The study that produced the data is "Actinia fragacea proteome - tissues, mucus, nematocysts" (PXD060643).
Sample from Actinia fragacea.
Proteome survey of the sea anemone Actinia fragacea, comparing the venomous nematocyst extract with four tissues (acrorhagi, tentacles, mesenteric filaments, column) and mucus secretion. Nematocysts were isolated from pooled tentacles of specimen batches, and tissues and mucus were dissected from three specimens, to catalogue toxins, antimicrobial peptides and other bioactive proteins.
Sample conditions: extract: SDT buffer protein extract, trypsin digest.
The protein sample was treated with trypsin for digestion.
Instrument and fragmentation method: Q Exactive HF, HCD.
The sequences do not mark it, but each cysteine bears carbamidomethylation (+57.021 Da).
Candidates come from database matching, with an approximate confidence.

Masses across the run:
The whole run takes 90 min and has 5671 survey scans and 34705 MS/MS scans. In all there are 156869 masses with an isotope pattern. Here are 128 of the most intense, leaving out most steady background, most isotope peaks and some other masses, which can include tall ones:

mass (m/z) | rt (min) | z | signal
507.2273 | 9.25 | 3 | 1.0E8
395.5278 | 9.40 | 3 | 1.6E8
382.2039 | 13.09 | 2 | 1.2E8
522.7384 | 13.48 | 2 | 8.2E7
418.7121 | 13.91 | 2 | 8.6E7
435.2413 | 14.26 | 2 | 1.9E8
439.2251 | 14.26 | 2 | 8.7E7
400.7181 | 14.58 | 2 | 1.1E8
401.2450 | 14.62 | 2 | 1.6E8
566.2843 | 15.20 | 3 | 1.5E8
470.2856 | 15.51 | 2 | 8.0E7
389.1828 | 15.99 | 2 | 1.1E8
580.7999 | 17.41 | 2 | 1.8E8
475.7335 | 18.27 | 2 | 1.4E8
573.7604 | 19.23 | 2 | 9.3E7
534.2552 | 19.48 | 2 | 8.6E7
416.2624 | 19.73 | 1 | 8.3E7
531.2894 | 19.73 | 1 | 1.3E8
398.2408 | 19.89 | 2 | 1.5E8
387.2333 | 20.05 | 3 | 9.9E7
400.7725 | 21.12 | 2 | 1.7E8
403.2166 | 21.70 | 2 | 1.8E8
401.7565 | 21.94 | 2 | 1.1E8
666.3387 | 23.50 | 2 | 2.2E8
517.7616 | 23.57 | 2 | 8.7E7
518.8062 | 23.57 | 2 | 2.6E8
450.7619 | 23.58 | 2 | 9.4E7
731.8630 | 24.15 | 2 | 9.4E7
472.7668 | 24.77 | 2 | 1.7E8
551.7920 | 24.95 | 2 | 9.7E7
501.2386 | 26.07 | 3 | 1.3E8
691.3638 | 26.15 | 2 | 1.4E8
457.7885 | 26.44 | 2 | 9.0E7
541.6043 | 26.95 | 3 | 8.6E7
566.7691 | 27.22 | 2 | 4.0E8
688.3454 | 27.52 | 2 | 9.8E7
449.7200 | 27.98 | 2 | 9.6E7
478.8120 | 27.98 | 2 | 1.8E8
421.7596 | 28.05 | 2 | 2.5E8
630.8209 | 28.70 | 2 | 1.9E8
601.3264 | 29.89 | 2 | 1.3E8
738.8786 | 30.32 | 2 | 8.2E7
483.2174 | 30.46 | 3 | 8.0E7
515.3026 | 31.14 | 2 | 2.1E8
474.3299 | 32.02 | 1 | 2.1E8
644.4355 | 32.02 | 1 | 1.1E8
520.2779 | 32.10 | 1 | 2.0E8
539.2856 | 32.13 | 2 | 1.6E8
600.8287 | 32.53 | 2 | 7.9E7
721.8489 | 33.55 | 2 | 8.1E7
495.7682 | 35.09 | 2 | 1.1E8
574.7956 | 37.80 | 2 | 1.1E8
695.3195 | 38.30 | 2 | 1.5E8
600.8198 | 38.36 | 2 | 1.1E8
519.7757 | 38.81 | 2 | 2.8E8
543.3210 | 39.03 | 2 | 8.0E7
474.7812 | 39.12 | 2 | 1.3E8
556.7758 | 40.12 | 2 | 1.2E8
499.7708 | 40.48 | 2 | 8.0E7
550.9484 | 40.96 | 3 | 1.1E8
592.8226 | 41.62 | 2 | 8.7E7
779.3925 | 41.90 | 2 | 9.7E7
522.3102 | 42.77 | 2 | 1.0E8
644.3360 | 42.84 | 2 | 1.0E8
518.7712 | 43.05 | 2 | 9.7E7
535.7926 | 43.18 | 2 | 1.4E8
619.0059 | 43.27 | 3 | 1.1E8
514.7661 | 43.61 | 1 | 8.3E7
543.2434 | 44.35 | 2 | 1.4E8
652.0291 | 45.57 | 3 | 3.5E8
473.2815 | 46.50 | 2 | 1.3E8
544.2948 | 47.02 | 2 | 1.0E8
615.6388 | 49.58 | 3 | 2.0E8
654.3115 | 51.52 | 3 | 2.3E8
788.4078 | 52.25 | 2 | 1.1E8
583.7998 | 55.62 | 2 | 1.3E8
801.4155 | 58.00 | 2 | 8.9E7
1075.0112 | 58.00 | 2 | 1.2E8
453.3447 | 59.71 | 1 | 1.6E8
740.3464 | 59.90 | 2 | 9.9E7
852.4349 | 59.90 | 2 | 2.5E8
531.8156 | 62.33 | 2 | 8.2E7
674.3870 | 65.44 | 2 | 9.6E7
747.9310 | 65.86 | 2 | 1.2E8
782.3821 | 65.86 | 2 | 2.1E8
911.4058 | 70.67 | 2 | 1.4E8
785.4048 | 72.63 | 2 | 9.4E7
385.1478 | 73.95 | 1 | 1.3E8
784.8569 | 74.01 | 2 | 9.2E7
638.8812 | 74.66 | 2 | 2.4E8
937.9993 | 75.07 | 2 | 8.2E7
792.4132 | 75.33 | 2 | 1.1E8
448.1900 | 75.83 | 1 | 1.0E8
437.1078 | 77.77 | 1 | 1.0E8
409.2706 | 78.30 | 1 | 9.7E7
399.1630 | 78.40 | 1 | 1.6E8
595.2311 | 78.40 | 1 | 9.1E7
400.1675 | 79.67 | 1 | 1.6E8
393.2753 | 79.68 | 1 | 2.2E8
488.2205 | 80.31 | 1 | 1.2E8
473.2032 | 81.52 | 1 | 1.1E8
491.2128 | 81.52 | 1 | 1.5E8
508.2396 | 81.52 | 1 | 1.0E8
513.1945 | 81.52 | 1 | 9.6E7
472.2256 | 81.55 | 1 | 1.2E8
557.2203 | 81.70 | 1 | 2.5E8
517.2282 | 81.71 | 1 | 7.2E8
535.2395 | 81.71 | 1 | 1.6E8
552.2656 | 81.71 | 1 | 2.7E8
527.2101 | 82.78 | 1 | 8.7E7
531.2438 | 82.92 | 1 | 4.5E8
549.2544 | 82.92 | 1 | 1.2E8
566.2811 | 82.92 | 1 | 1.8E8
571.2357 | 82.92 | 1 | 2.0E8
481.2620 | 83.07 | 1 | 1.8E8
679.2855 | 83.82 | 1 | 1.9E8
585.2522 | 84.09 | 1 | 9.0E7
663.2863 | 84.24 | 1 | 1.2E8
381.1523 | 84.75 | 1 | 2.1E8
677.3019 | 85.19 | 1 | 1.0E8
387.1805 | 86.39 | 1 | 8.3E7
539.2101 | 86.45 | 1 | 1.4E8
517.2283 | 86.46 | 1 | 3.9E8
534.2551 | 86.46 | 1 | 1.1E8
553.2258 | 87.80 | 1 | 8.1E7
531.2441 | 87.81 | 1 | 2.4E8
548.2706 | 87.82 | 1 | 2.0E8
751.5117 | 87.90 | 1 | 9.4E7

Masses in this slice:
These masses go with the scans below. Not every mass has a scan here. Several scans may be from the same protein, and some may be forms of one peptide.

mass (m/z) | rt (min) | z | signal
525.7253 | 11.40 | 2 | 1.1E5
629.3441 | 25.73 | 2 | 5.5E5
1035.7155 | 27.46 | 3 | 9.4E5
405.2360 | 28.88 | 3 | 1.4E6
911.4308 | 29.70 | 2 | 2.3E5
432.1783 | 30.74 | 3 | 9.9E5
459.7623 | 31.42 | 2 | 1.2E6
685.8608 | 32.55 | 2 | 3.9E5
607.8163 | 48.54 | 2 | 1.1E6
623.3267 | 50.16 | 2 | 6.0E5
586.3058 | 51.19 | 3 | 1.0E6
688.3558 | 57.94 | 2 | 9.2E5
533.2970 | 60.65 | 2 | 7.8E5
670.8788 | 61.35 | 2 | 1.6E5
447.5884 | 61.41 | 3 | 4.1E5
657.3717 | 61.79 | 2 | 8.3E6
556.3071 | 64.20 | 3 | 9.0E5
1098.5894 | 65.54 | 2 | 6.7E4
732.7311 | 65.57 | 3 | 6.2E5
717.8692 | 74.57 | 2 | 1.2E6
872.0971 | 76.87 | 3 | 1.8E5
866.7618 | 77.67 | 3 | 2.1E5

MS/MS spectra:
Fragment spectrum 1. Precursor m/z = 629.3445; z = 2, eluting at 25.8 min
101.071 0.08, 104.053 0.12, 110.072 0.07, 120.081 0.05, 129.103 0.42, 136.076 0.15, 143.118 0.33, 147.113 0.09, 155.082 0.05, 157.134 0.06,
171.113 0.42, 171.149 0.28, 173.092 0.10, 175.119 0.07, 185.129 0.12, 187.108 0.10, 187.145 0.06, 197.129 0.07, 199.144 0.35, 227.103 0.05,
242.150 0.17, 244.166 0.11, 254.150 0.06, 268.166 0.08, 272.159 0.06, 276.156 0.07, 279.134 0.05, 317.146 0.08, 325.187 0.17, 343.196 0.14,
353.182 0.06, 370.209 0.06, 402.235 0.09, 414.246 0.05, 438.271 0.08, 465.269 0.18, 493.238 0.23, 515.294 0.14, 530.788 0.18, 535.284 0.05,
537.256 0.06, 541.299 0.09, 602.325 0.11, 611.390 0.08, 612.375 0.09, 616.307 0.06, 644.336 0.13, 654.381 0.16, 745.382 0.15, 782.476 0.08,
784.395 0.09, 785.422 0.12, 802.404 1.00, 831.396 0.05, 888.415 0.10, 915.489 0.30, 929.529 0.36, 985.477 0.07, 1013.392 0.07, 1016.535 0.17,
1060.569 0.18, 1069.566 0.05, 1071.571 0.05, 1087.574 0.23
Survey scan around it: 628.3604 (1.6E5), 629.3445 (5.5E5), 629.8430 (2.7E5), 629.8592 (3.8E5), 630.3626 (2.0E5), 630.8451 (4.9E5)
Candidates, best first: {"AVATLGTETARPA": "99%"}
Labelled peaks:
187.108,y(2)
414.246,y(4)
515.294,y(5)
644.336,y(6)
745.382,y(7)
802.404,y(8)
1016.535,y(10)
1087.574,y(11)
171.113,b(2)
242.150,b(3)
343.196,b(4)
1071.571,b(11)
784.395,y(8)-H2O
1069.566,y(11)-H2O
535.284,y(11)-H2O²⁺
325.187,b(4)-H2O
438.271,b(5)-H2O
143.118,a(2)
155.082,internal-AT-H2O
173.092,internal-AT
254.150,internal-VAT-H2O
272.159,internal-VAT

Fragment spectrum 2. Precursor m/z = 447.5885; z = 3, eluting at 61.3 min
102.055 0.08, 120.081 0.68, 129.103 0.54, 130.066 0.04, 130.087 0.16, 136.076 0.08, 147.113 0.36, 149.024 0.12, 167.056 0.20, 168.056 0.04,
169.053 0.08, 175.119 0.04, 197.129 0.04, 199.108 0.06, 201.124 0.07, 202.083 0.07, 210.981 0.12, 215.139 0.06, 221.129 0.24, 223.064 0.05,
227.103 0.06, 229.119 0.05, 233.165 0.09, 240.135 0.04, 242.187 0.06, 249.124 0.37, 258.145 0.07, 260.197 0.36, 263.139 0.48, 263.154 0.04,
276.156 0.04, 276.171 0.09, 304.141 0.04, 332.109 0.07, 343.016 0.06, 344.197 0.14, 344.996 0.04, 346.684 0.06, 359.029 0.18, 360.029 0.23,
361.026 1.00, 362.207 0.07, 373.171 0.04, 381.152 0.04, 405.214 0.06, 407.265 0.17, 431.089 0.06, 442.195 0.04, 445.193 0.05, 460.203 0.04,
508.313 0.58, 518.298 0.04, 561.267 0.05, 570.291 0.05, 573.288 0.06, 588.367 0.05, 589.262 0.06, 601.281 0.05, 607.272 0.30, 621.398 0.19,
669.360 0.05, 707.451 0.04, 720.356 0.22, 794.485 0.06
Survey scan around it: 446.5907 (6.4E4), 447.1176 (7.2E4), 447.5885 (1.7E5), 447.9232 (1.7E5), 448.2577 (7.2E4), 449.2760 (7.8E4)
Candidates, best first: {"FKESDLITFLK": "99%"}
Labelled peaks:
147.113,y(1)
260.197,y(2)
407.265,y(3)
508.313,y(4)
621.398,y(5)
276.171,b(2)
405.214,b(3)
607.272,b(5)
304.141,b(5)²⁺
720.356,b(6)
129.103,y(1)-H2O
130.087,y(1)-NH3
242.187,y(2)-H2O
589.262,b(5)-H2O
332.109,internal-ESD
344.197,internal-ITF-H2O
362.207,internal-ITF
445.193,internal-ESDL
460.203,internal-KESD
102.055,imm E
120.081,imm F

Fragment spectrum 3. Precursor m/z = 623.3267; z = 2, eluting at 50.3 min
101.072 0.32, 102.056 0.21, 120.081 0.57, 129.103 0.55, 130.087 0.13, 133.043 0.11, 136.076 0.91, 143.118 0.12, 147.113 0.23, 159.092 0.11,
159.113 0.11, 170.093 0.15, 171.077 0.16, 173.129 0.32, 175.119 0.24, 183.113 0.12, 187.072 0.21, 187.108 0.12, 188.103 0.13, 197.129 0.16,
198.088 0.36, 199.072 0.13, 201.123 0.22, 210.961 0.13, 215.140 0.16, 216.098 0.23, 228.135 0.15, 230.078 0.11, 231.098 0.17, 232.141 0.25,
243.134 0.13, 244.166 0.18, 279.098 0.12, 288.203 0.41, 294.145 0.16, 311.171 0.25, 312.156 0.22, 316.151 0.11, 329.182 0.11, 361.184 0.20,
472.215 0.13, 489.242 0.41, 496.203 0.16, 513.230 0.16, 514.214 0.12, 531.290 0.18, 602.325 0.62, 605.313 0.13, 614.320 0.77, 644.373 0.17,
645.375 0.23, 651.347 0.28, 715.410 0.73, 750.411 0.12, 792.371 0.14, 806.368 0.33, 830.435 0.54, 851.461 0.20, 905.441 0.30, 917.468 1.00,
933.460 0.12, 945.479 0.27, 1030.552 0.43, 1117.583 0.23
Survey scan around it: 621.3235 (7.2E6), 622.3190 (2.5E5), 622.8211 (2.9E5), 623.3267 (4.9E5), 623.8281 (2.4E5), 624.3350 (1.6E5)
Candidates, best first: {"QSISDLLQEGR": "99%"}
Labelled peaks:
175.119,y(1)
232.141,y(2)
361.184,y(3)
489.242,y(4)
602.325,y(5)
715.410,y(6)
830.435,y(7)
917.468,y(8)
1030.552,y(9)
1117.583,y(10)
216.098,b(2)
329.182,b(3)
472.215,y(4)-NH3
198.088,b(2)-H2O
199.072,b(2)-NH3
311.171,b(3)-H2O
312.156,b(3)-NH3
513.230,b(5)-H2O
514.214,b(5)-NH3
101.072,a(1)
188.103,a(2)
614.320,p-H2O²⁺
173.129,internal-SI-CO
183.113,internal-SI-H2O
187.072,internal-EG
201.123,internal-SI
316.151,internal-ISD
102.056,imm E
Likely interfering peptide: KGSSDPYAVITVGAQTFK [z=3] - y(1) 147.113, y(6) 651.347, y(7) 750.411, b(8) 806.368, y(8) 851.461, b(9) 905.441

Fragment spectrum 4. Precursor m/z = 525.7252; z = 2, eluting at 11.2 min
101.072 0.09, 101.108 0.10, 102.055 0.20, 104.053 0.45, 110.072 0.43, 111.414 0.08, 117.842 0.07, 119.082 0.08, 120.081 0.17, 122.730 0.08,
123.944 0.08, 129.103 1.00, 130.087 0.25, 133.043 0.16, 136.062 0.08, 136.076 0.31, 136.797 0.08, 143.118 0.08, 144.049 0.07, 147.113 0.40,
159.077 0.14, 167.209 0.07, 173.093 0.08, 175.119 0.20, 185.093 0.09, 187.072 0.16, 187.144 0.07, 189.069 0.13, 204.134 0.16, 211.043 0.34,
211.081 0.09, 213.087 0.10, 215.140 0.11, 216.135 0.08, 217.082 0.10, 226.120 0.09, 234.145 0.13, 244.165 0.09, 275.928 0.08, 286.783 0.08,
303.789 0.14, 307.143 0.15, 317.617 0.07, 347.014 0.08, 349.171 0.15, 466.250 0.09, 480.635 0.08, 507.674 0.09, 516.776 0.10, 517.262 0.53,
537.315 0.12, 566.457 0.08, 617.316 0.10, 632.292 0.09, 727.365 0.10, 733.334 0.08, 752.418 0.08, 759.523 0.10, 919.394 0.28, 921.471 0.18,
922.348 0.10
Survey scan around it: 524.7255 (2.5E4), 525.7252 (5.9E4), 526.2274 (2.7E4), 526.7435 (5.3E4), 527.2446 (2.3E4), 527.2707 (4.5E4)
Candidates, best first: {"MGETDPADSK": "99%"}
Labelled peaks:
147.113,y(1)
234.145,y(2)
349.171,y(3)
517.262,y(5)
632.292,y(6)
733.334,y(7)
919.394,y(9)
189.069,b(2)
129.103,y(1)-H2O
130.087,y(1)-NH3
216.135,y(2)-H2O
101.108,imm K
102.055,imm E
104.053,imm M

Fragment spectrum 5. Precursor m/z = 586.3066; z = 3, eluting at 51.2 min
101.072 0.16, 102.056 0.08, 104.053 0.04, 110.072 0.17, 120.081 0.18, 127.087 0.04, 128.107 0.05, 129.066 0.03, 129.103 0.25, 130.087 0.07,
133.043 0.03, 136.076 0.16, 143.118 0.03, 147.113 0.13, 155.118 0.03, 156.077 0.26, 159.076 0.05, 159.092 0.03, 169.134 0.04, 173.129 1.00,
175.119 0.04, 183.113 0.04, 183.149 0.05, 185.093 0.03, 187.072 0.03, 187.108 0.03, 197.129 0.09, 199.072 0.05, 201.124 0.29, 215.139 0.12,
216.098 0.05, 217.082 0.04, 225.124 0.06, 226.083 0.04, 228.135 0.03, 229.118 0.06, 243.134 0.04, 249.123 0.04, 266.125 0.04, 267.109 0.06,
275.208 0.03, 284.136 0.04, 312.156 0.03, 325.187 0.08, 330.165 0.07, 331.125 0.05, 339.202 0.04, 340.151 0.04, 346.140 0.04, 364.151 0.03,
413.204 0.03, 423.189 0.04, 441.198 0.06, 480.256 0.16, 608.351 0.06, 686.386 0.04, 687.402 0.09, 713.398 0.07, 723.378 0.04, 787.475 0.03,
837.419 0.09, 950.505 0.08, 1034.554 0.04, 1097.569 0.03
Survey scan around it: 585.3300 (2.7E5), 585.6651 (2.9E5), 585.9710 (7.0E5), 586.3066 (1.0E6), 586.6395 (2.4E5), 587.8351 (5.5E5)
Candidates, best first: {"ESDLITFLKNFADDK with an M+1 precursor": "60%", "another sequence or form": "40%"}
Labelled peaks:
147.113,y(1)
837.419,y(7)
950.505,y(8)
1097.569,y(9)
217.082,b(2)
129.103,y(1)-H2O
130.087,y(1)-NH3
199.072,b(2)-H2O
102.056,a(1)
120.081,imm F

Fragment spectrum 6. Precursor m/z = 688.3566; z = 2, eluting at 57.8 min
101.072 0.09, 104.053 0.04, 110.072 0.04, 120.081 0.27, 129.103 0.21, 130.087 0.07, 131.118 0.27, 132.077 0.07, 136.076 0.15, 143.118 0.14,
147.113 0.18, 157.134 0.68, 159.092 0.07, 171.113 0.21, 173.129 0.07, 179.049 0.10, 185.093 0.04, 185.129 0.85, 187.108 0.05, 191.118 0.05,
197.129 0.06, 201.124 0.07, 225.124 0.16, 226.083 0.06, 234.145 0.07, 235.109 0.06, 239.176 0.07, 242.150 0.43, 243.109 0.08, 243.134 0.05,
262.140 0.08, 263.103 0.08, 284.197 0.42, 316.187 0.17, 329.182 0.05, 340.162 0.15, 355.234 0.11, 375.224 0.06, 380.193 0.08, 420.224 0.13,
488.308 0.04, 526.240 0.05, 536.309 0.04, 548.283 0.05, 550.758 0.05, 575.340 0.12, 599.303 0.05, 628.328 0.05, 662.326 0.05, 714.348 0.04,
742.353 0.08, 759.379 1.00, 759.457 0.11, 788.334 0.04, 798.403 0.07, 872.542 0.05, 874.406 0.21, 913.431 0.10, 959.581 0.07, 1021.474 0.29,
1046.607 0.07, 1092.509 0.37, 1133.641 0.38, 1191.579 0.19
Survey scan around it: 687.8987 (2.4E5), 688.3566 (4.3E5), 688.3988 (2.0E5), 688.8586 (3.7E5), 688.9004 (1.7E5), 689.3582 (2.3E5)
Candidates, best first: {"AIVAFDPNQWSK": "99%"}
Labelled peaks:
147.113,y(1)
234.145,y(2)
420.224,y(3)
548.283,y(4)
662.326,y(5)
759.379,y(6)
380.193,y(6)²⁺
874.406,y(7)
1021.474,y(8)
1092.509,y(9)
1191.579,y(10)
185.129,b(2)
284.197,b(3)
355.234,b(4)
129.103,y(1)-H2O
130.087,y(1)-NH3
742.353,y(6)-NH3
157.134,a(2)
143.118,internal-VA-CO
171.113,internal-VA
235.109,internal-FD-CO
243.109,internal-NQ
263.103,internal-FD
340.162,internal-PNQ
526.240,internal-PNQW
101.072,imm Q
120.081,imm F
159.092,imm W
Likely interfering peptide: LQSSSLALSLIDK [z=2] - b(2) 242.150, y(2) 262.140, b(3) 329.182, y(3) 375.224, y(4) 488.308, y(5) 575.340, y(7) 759.457, y(8) 872.542, y(9) 959.581, y(10) 1046.607, y(11) 1133.641

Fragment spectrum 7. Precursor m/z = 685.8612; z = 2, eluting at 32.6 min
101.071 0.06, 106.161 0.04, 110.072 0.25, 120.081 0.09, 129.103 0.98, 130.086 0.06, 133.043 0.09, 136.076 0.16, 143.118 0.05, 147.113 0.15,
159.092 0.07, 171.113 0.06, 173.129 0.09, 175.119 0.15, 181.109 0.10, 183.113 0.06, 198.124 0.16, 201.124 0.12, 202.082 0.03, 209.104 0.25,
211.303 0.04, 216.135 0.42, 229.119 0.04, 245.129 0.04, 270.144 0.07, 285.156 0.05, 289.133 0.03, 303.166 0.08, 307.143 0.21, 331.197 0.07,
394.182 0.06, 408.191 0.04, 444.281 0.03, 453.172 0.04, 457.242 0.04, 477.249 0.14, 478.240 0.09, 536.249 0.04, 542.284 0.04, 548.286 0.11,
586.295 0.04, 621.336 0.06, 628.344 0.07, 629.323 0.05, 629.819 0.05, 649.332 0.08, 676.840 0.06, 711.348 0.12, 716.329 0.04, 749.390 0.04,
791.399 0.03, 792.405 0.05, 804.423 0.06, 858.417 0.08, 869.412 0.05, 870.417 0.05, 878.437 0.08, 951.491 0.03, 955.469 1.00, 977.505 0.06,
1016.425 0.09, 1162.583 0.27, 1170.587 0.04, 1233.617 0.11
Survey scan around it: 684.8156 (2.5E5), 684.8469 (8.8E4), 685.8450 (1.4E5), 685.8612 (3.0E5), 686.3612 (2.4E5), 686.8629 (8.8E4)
Candidates, best first: {"LSSKPFYAGLCK": "99%"}
Labelled peaks:
147.113,y(1)
307.143,y(2)
477.249,y(4)
548.286,y(5)
711.348,y(6)
858.417,y(7)
955.469,y(8)
478.240,y(8)²⁺
542.284,y(9)²⁺
1170.587,y(10)
629.323,y(11)²⁺
201.124,b(2)
951.491,b(9)
129.103,y(1)-H2O
130.086,y(1)-NH3
289.133,y(2)-H2O
183.113,b(2)-H2O
270.144,b(3)-H2O
173.129,a(2)
285.156,internal-SSK-H2O
303.166,internal-SSK
408.191,internal-PFY
536.249,internal-PFYAG
649.332,internal-PFYAGL
120.081,imm F
133.043,imm C(cam)
136.076,imm Y
629.819,y(11)²⁺ 13C

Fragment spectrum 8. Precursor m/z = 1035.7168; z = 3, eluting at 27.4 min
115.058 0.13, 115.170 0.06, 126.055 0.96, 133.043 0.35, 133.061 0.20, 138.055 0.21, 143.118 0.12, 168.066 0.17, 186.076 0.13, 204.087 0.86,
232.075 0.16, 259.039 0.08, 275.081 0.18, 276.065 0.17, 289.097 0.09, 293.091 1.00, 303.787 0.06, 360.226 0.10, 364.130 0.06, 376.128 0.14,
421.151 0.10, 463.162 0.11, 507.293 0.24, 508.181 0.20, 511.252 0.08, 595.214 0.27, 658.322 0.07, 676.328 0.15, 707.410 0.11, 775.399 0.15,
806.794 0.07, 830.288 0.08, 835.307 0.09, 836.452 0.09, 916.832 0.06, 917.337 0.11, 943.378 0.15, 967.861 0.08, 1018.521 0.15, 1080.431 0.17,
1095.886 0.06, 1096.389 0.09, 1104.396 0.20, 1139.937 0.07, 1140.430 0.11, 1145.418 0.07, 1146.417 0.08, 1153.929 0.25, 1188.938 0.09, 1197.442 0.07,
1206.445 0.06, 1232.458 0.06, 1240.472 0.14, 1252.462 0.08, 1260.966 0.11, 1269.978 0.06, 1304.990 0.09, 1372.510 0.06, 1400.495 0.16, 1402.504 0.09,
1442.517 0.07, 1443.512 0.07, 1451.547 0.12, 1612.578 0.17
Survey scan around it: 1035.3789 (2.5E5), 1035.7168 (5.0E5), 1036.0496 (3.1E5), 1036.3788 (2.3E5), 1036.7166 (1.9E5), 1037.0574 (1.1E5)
Candidates, best first: no reliable match

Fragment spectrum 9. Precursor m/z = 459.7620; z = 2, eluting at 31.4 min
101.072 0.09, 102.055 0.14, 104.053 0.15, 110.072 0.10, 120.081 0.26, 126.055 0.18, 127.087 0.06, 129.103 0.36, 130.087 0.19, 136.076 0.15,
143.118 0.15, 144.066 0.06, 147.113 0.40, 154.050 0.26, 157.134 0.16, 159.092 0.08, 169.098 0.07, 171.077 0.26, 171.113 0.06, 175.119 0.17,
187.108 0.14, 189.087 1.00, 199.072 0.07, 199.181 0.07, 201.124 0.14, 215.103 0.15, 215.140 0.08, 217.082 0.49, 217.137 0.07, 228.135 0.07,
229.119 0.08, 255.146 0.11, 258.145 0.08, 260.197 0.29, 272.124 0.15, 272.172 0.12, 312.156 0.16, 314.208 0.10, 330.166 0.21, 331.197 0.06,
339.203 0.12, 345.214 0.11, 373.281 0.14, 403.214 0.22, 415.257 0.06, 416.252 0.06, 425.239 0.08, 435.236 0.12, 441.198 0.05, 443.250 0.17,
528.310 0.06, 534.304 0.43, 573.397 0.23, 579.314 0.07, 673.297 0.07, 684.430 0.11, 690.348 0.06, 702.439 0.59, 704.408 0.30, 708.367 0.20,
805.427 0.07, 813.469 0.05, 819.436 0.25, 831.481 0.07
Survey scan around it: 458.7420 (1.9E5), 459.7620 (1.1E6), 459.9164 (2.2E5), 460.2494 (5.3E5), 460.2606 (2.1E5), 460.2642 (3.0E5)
Candidates, best first: {"SEESLLIK": "99%"}
Labelled peaks:
147.113,y(1)
260.197,y(2)
373.281,y(3)
573.397,y(5)
702.439,y(6)
831.481,y(7)
217.082,b(2)
129.103,y(1)-H2O
130.087,y(1)-NH3
684.430,y(6)-H2O
813.469,y(7)-H2O
199.072,b(2)-H2O
189.087,a(2)
312.156,internal-ESL-H2O
314.208,internal-SLL
330.166,internal-ESL
443.250,internal-ESLL
102.055,imm E

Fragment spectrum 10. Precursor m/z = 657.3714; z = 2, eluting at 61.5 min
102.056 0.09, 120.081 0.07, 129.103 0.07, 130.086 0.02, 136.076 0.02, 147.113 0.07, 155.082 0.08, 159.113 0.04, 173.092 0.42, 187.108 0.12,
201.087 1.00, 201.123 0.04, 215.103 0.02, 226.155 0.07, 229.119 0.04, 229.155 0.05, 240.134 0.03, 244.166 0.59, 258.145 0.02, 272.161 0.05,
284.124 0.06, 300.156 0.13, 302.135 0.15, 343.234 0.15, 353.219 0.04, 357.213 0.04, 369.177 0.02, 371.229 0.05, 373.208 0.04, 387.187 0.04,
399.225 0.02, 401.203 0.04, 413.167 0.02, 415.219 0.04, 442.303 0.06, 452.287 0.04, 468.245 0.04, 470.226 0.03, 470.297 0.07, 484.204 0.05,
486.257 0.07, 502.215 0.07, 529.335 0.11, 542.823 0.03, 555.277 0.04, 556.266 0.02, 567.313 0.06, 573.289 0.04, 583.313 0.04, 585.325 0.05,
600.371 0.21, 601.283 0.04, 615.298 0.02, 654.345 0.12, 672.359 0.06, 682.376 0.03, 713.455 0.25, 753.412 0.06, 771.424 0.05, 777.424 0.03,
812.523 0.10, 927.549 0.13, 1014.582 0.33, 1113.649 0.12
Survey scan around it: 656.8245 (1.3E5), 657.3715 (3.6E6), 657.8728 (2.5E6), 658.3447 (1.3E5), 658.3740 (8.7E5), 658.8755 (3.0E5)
Candidates, best first: unknown

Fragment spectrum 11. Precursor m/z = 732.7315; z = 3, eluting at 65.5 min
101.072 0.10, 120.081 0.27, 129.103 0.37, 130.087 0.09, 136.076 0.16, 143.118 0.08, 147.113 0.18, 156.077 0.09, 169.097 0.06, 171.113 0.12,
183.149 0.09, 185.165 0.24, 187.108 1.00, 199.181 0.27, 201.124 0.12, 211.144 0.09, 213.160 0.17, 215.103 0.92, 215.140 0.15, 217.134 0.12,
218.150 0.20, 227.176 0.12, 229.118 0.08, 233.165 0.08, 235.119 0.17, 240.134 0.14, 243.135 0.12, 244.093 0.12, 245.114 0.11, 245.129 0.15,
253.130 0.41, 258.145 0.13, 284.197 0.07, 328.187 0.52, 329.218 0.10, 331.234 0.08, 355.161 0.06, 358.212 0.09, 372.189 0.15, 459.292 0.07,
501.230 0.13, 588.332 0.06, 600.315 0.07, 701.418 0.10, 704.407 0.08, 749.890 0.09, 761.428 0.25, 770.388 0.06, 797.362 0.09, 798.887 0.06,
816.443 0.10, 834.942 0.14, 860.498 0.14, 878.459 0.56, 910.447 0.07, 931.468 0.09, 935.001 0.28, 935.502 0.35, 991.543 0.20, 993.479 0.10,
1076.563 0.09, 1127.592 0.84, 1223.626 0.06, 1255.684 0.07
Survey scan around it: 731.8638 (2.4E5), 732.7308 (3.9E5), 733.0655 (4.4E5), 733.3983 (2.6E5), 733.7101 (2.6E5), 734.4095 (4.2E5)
Candidates, best first: {"DVIISGLNEKPVDDLEQIAK": "99%"}
Labelled peaks:
147.113,y(1)
218.150,y(2)
331.234,y(3)
459.292,y(4)
588.332,y(5)
701.418,y(6)
816.443,y(7)
931.468,y(8)
1127.592,y(10)
1255.684,y(11)
749.890,y(13)²⁺
834.942,y(15)²⁺
878.459,y(16)²⁺
935.001,y(17)²⁺
991.543,y(18)²⁺
215.103,b(2)
328.187,b(3)
129.103,y(1)-H2O
130.087,y(1)-NH3
201.124,y(2)-NH3
187.108,a(2)
143.118,internal-GL-CO
171.113,internal-GL
185.165,internal-VI-CO
199.181,internal-II-CO
213.160,internal-VI
215.140,internal-LE-CO
227.176,internal-II
229.118,internal-DL
240.134,internal-EK-H2O
243.135,internal-LE
244.093,internal-NE
258.145,internal-EK
372.189,internal-NEK
101.072,imm Q
935.502,y(17)²⁺ 13C

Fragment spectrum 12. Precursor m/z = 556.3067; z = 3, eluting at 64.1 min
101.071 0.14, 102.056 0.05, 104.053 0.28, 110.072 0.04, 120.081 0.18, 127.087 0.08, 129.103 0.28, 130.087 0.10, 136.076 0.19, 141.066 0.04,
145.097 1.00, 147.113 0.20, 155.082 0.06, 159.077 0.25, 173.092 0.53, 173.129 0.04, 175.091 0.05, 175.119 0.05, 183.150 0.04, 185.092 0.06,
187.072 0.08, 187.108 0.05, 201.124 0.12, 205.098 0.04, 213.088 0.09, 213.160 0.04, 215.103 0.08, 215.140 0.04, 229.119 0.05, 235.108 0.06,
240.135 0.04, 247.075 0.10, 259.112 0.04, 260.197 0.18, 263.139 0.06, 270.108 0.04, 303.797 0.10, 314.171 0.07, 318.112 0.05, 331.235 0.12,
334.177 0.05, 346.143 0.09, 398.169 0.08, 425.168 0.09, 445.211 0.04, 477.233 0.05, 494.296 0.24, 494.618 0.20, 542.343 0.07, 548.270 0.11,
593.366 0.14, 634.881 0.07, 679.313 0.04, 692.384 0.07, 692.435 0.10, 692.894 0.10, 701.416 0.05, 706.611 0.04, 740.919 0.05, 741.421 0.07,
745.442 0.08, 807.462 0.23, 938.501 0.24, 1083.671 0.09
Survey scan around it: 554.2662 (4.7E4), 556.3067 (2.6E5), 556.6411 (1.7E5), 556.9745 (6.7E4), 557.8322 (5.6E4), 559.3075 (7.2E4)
Candidates, best first: {"DAPDGQPLKDLISGLK": "90%"}
Labelled peaks:
147.113,y(1)
260.197,y(2)
745.442,y(7)
1083.671,y(10)
542.343,y(10)²⁺
634.881,y(12)²⁺
692.384,y(13)²⁺
740.919,y(14)²⁺
187.072,b(2)
129.103,y(1)-H2O
130.087,y(1)-NH3
159.077,a(2)
101.071,imm Q
741.421,y(14)²⁺ 13C

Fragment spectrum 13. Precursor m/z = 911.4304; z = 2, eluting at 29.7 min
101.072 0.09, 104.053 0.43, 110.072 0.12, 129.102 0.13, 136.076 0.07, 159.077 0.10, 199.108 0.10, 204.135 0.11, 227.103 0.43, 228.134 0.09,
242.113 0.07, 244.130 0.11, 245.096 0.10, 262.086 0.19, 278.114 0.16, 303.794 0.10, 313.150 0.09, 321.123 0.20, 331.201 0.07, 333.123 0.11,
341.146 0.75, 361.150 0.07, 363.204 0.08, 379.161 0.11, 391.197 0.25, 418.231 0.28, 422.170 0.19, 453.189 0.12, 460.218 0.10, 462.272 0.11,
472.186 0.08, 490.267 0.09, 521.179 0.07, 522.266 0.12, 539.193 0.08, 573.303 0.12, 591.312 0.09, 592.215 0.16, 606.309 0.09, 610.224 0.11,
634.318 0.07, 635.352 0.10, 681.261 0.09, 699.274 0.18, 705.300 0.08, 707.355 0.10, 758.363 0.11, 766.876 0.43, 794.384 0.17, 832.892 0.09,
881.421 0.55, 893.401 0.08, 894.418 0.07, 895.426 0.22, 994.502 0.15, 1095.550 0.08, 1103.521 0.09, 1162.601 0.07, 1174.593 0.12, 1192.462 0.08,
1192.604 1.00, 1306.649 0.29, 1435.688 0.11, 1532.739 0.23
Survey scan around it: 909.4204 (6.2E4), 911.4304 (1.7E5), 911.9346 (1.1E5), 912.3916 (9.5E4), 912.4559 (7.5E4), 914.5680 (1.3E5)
Candidates, best first: {"SAMPENPTISSTTSPSSK": "99%"}
Labelled peaks:
418.231,y(4)
606.309,y(6)
707.355,y(7)
794.384,y(8)
881.421,y(9)
994.502,y(10)
1095.550,y(11)
1192.604,y(12)
1306.649,y(13)
1435.688,y(14)
1532.739,y(15)
766.876,y(15)²⁺
159.077,b(2)
129.102,y(1)-H2O
1174.593,y(12)-H2O
758.363,y(15)-NH3²⁺
199.108,internal-PT
227.103,internal-PE
313.150,internal-NPT
341.146,internal-PEN
472.186,internal-MPEN
104.053,imm M

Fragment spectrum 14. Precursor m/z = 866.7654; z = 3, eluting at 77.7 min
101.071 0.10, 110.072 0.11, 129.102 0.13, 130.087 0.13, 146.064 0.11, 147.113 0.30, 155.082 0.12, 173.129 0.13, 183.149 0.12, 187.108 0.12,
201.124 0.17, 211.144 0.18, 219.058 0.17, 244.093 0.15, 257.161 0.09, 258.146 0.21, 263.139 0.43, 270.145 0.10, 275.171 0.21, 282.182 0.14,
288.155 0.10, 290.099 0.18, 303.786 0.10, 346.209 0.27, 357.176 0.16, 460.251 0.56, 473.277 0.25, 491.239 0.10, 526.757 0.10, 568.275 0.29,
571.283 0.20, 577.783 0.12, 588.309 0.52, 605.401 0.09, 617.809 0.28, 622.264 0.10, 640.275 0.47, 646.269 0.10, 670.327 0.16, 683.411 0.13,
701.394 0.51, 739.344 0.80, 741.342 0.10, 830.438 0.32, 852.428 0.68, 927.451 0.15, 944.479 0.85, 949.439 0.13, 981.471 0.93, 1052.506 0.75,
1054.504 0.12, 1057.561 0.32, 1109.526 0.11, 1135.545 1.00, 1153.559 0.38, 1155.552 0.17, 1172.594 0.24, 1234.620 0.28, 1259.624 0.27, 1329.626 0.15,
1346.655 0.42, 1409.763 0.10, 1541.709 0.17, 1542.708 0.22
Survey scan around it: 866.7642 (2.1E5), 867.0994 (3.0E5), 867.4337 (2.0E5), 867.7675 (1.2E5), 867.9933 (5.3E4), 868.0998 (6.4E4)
Candidates, best first: {"[Acetyl]-MDLTHVLEATVSSDLNELQNAQK": "99%"}
Labelled peaks:
147.113,y(1)
275.171,y(2)
346.209,y(3)
460.251,y(4)
588.309,y(5)
701.394,y(6)
830.438,y(7)
944.479,y(8)
1057.561,y(9)
1172.594,y(10)
1259.624,y(11)
1346.655,y(12)
640.275,b(5)
739.344,b(6)
852.428,b(7)
981.471,b(8)
491.239,b(8)²⁺
1052.506,b(9)
526.757,b(9)²⁺
1153.559,b(10)
670.327,b(12)²⁺
1541.709,b(14)
949.439,b(17)²⁺
129.102,y(1)-H2O
130.087,y(1)-NH3
257.161,y(2)-H2O
258.146,y(2)-NH3
571.283,y(5)-NH3
927.451,y(8)-NH3
1329.626,y(12)-NH3
622.264,b(5)-H2O
1135.545,b(10)-H2O
568.275,b(10)-H2O²⁺
1234.620,b(11)-H2O
617.809,b(11)-H2O²⁺
146.064,a(1)
173.129,internal-TV-CO
187.108,internal-VS
201.124,internal-TV
244.093,internal-NE
270.145,internal-TVS-H2O
288.155,internal-TVS
290.099,internal-SSD
357.176,internal-LNE
101.071,imm Q
110.072,imm H
1542.708,b(14) 13C

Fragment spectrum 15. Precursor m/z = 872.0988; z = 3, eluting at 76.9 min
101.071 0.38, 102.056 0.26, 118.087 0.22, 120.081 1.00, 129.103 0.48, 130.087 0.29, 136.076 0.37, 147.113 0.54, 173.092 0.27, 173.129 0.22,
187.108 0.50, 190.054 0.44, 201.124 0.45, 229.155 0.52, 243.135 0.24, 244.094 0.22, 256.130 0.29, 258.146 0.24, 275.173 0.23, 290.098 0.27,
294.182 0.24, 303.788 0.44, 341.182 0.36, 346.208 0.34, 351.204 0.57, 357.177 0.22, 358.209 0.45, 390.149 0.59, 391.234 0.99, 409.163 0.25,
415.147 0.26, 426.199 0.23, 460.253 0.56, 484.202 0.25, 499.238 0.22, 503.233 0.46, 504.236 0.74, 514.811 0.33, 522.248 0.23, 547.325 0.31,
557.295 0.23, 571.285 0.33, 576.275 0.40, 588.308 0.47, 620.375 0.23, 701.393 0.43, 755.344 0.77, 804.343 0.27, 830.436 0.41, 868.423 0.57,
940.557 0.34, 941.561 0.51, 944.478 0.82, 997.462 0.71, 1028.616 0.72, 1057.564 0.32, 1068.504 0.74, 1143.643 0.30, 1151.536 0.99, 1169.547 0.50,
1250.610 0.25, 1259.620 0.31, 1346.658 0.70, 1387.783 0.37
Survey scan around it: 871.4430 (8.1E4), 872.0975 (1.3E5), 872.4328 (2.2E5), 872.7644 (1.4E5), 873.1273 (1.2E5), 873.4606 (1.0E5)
Compared with scan 14, the neutral mass is about 16.00 Da heavier. Recurring here: scan 14's y(4), y(5), y(6), y(7), y(8), y(9), y(11) and y(12). Moved by the same mass, divided by the ion's charge: that scan's b(6) to 755.344, b(7) to 868.423, b(8) to 997.462, b(8)²⁺ to 499.238, b(9) to 1068.504.
Candidates, best first: {"[Acetyl]-M[Oxidation]DLTHVLEATVSSDLNELQNAQK": "98%"}
Labelled peaks:
147.113,y(1)
275.173,y(2)
346.208,y(3)
460.253,y(4)
588.308,y(5)
701.393,y(6)
351.204,y(6)²⁺
830.436,y(7)
944.478,y(8)
1057.564,y(9)
1259.620,y(11)
1346.658,y(12)
190.054,b(1)
755.344,b(6)
868.423,b(7)
997.462,b(8)
499.238,b(8)²⁺
1068.504,b(9)
1169.547,b(10)
129.103,y(1)-H2O
130.087,y(1)-NH3
258.146,y(2)-NH3
571.285,y(5)-NH3
1151.536,b(10)-H2O
576.275,b(10)-H2O²⁺
1250.610,b(11)-H2O
173.092,internal-AT
173.129,internal-TV-CO
187.108,internal-VS
201.124,internal-TV
243.135,internal-LE
244.094,internal-NE
290.098,internal-SSD
357.177,internal-LNE
101.071,imm Q
102.056,imm E

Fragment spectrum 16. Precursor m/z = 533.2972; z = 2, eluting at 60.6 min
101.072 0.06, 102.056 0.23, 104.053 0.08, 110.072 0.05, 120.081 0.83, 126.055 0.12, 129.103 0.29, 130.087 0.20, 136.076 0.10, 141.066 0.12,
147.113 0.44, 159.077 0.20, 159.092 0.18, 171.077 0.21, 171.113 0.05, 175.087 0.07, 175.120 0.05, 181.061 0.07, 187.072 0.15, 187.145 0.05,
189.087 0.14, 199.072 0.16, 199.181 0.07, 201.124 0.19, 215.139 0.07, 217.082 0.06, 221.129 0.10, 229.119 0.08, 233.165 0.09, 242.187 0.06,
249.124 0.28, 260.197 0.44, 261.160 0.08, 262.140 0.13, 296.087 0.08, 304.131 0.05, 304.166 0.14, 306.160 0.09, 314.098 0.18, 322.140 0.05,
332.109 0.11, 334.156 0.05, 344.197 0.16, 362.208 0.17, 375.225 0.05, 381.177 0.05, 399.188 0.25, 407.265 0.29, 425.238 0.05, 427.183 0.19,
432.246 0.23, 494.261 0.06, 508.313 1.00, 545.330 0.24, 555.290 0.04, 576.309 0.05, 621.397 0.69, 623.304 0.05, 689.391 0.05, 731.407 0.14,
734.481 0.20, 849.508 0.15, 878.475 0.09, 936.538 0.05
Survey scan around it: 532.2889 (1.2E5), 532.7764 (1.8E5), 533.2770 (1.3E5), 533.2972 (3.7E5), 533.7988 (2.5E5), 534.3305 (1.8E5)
Against scan 2, the neutral mass is about 275.16 Da lighter. The peaks in common include that scan's y(1), y(2), y(3), y(4) and y(5). Shifted by that mass: that scan's b(5) to 332.109 (b(3) here).
Candidates, best first: {"ESDLITFLK": "99%"}
Labelled peaks:
147.113,y(1)
260.197,y(2)
407.265,y(3)
508.313,y(4)
621.397,y(5)
734.481,y(6)
849.508,y(7)
936.538,y(8)
217.082,b(2)
332.109,b(3)
129.103,y(1)-H2O
130.087,y(1)-NH3
242.187,y(2)-H2O
199.072,b(2)-H2O
314.098,b(3)-H2O
427.183,b(4)-H2O
102.056,a(1)
189.087,a(2)
187.145,internal-IT-CO
201.124,internal-DL-CO
215.139,internal-IT
221.129,internal-TF-CO
229.119,internal-DL
233.165,internal-FL-CO
249.124,internal-TF
261.160,internal-FL
344.197,internal-ITF-H2O
362.208,internal-ITF
120.081,imm F

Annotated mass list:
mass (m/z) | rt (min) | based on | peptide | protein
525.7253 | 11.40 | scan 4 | MGETDPADSK | Nucleoside diphosphate kinase (A0A6P8I8H1)
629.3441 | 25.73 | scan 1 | AVATLGTETARPA | Importin subunit beta-1-like (A0A6P8HVS4)
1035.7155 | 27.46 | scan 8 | unassigned | -
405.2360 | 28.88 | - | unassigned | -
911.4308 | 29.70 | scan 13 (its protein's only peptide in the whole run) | SAMPENPTISSTTSPSSK | Clathrin interactor 1-like isoform X1 (A0A6P8HFZ9) (rests on one peptide)
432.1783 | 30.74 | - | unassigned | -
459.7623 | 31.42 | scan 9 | SEESLLIK | Basic leucine zipper and W2 domain-containing protein 1-like (A0A6P8IBI0)
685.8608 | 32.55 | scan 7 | LSSKPFYAGLCK | Nucleoside diphosphate kinase (A0A6P8I8H1)
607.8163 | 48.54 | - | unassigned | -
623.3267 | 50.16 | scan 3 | QSISDLLQEGR | Importin subunit beta-1-like (A0A6P8HVS4)
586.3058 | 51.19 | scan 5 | ESDLITFLKNFADDK with an M+1 precursor (uncertain) | Uncharacterized protein LOC116307851 (A0A6P8J899), if the peptide is right
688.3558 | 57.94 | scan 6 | AIVAFDPNQWSK | Uncharacterized protein LOC116307851 (A0A6P8J899)
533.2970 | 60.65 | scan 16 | ESDLITFLK | Uncharacterized protein LOC116307851 (A0A6P8J899)
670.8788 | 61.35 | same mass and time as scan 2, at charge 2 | FKESDLITFLK | Uncharacterized protein LOC116307851 (A0A6P8J899)
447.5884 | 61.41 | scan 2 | FKESDLITFLK | Uncharacterized protein LOC116307851 (A0A6P8J899)
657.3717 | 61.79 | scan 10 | unassigned | -
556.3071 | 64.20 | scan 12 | DAPDGQPLKDLISGLK | Uncharacterized protein LOC116307851 (A0A6P8J899)
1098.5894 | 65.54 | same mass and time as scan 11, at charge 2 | DVIISGLNEKPVDDLEQIAK | Basic leucine zipper and W2 domain-containing protein 1-like (A0A6P8IBI0)
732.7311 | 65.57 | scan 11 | DVIISGLNEKPVDDLEQIAK | Basic leucine zipper and W2 domain-containing protein 1-like (A0A6P8IBI0)
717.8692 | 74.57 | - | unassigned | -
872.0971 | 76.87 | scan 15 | [Acetyl]-M[Oxidation]DLTHVLEATVSSDLNELQNAQK | Importin subunit beta-1-like (A0A6P8HVS4)
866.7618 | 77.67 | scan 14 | [Acetyl]-MDLTHVLEATVSSDLNELQNAQK | Importin subunit beta-1-like (A0A6P8HVS4)

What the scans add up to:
- Scans 1, 3, 14 and 15: 3 peptides of Importin subunit beta-1-like (LOC116293409, A0A6P8HVS4, Actinia tenebrosa). These scans cover residues 1-23, 95-107 and 843-853 of its 877 residues.
- Scans 2, 6, 12 and 16: 4 peptides of Uncharacterized protein LOC116307851 (LOC116307851, A0A6P8J899, Actinia tenebrosa). These scans cover residues 69-80, 1037-1052 and 1148-1158 of its 1224 residues. Scan 5 may belong here too.
- Scans 4 and 7: 2 peptides of Nucleoside diphosphate kinase (LOC116296968, A0A6P8I8H1, Actinia tenebrosa). These scans cover residues 56-67 and 92-101 of its 151 residues.
- Scans 9 and 11: 2 peptides of Basic leucine zipper and W2 domain-containing protein 1-like (LOC116300037, A0A6P8IBI0, Actinia tenebrosa). These scans cover residues 33-52 and 341-348 of its 424 residues.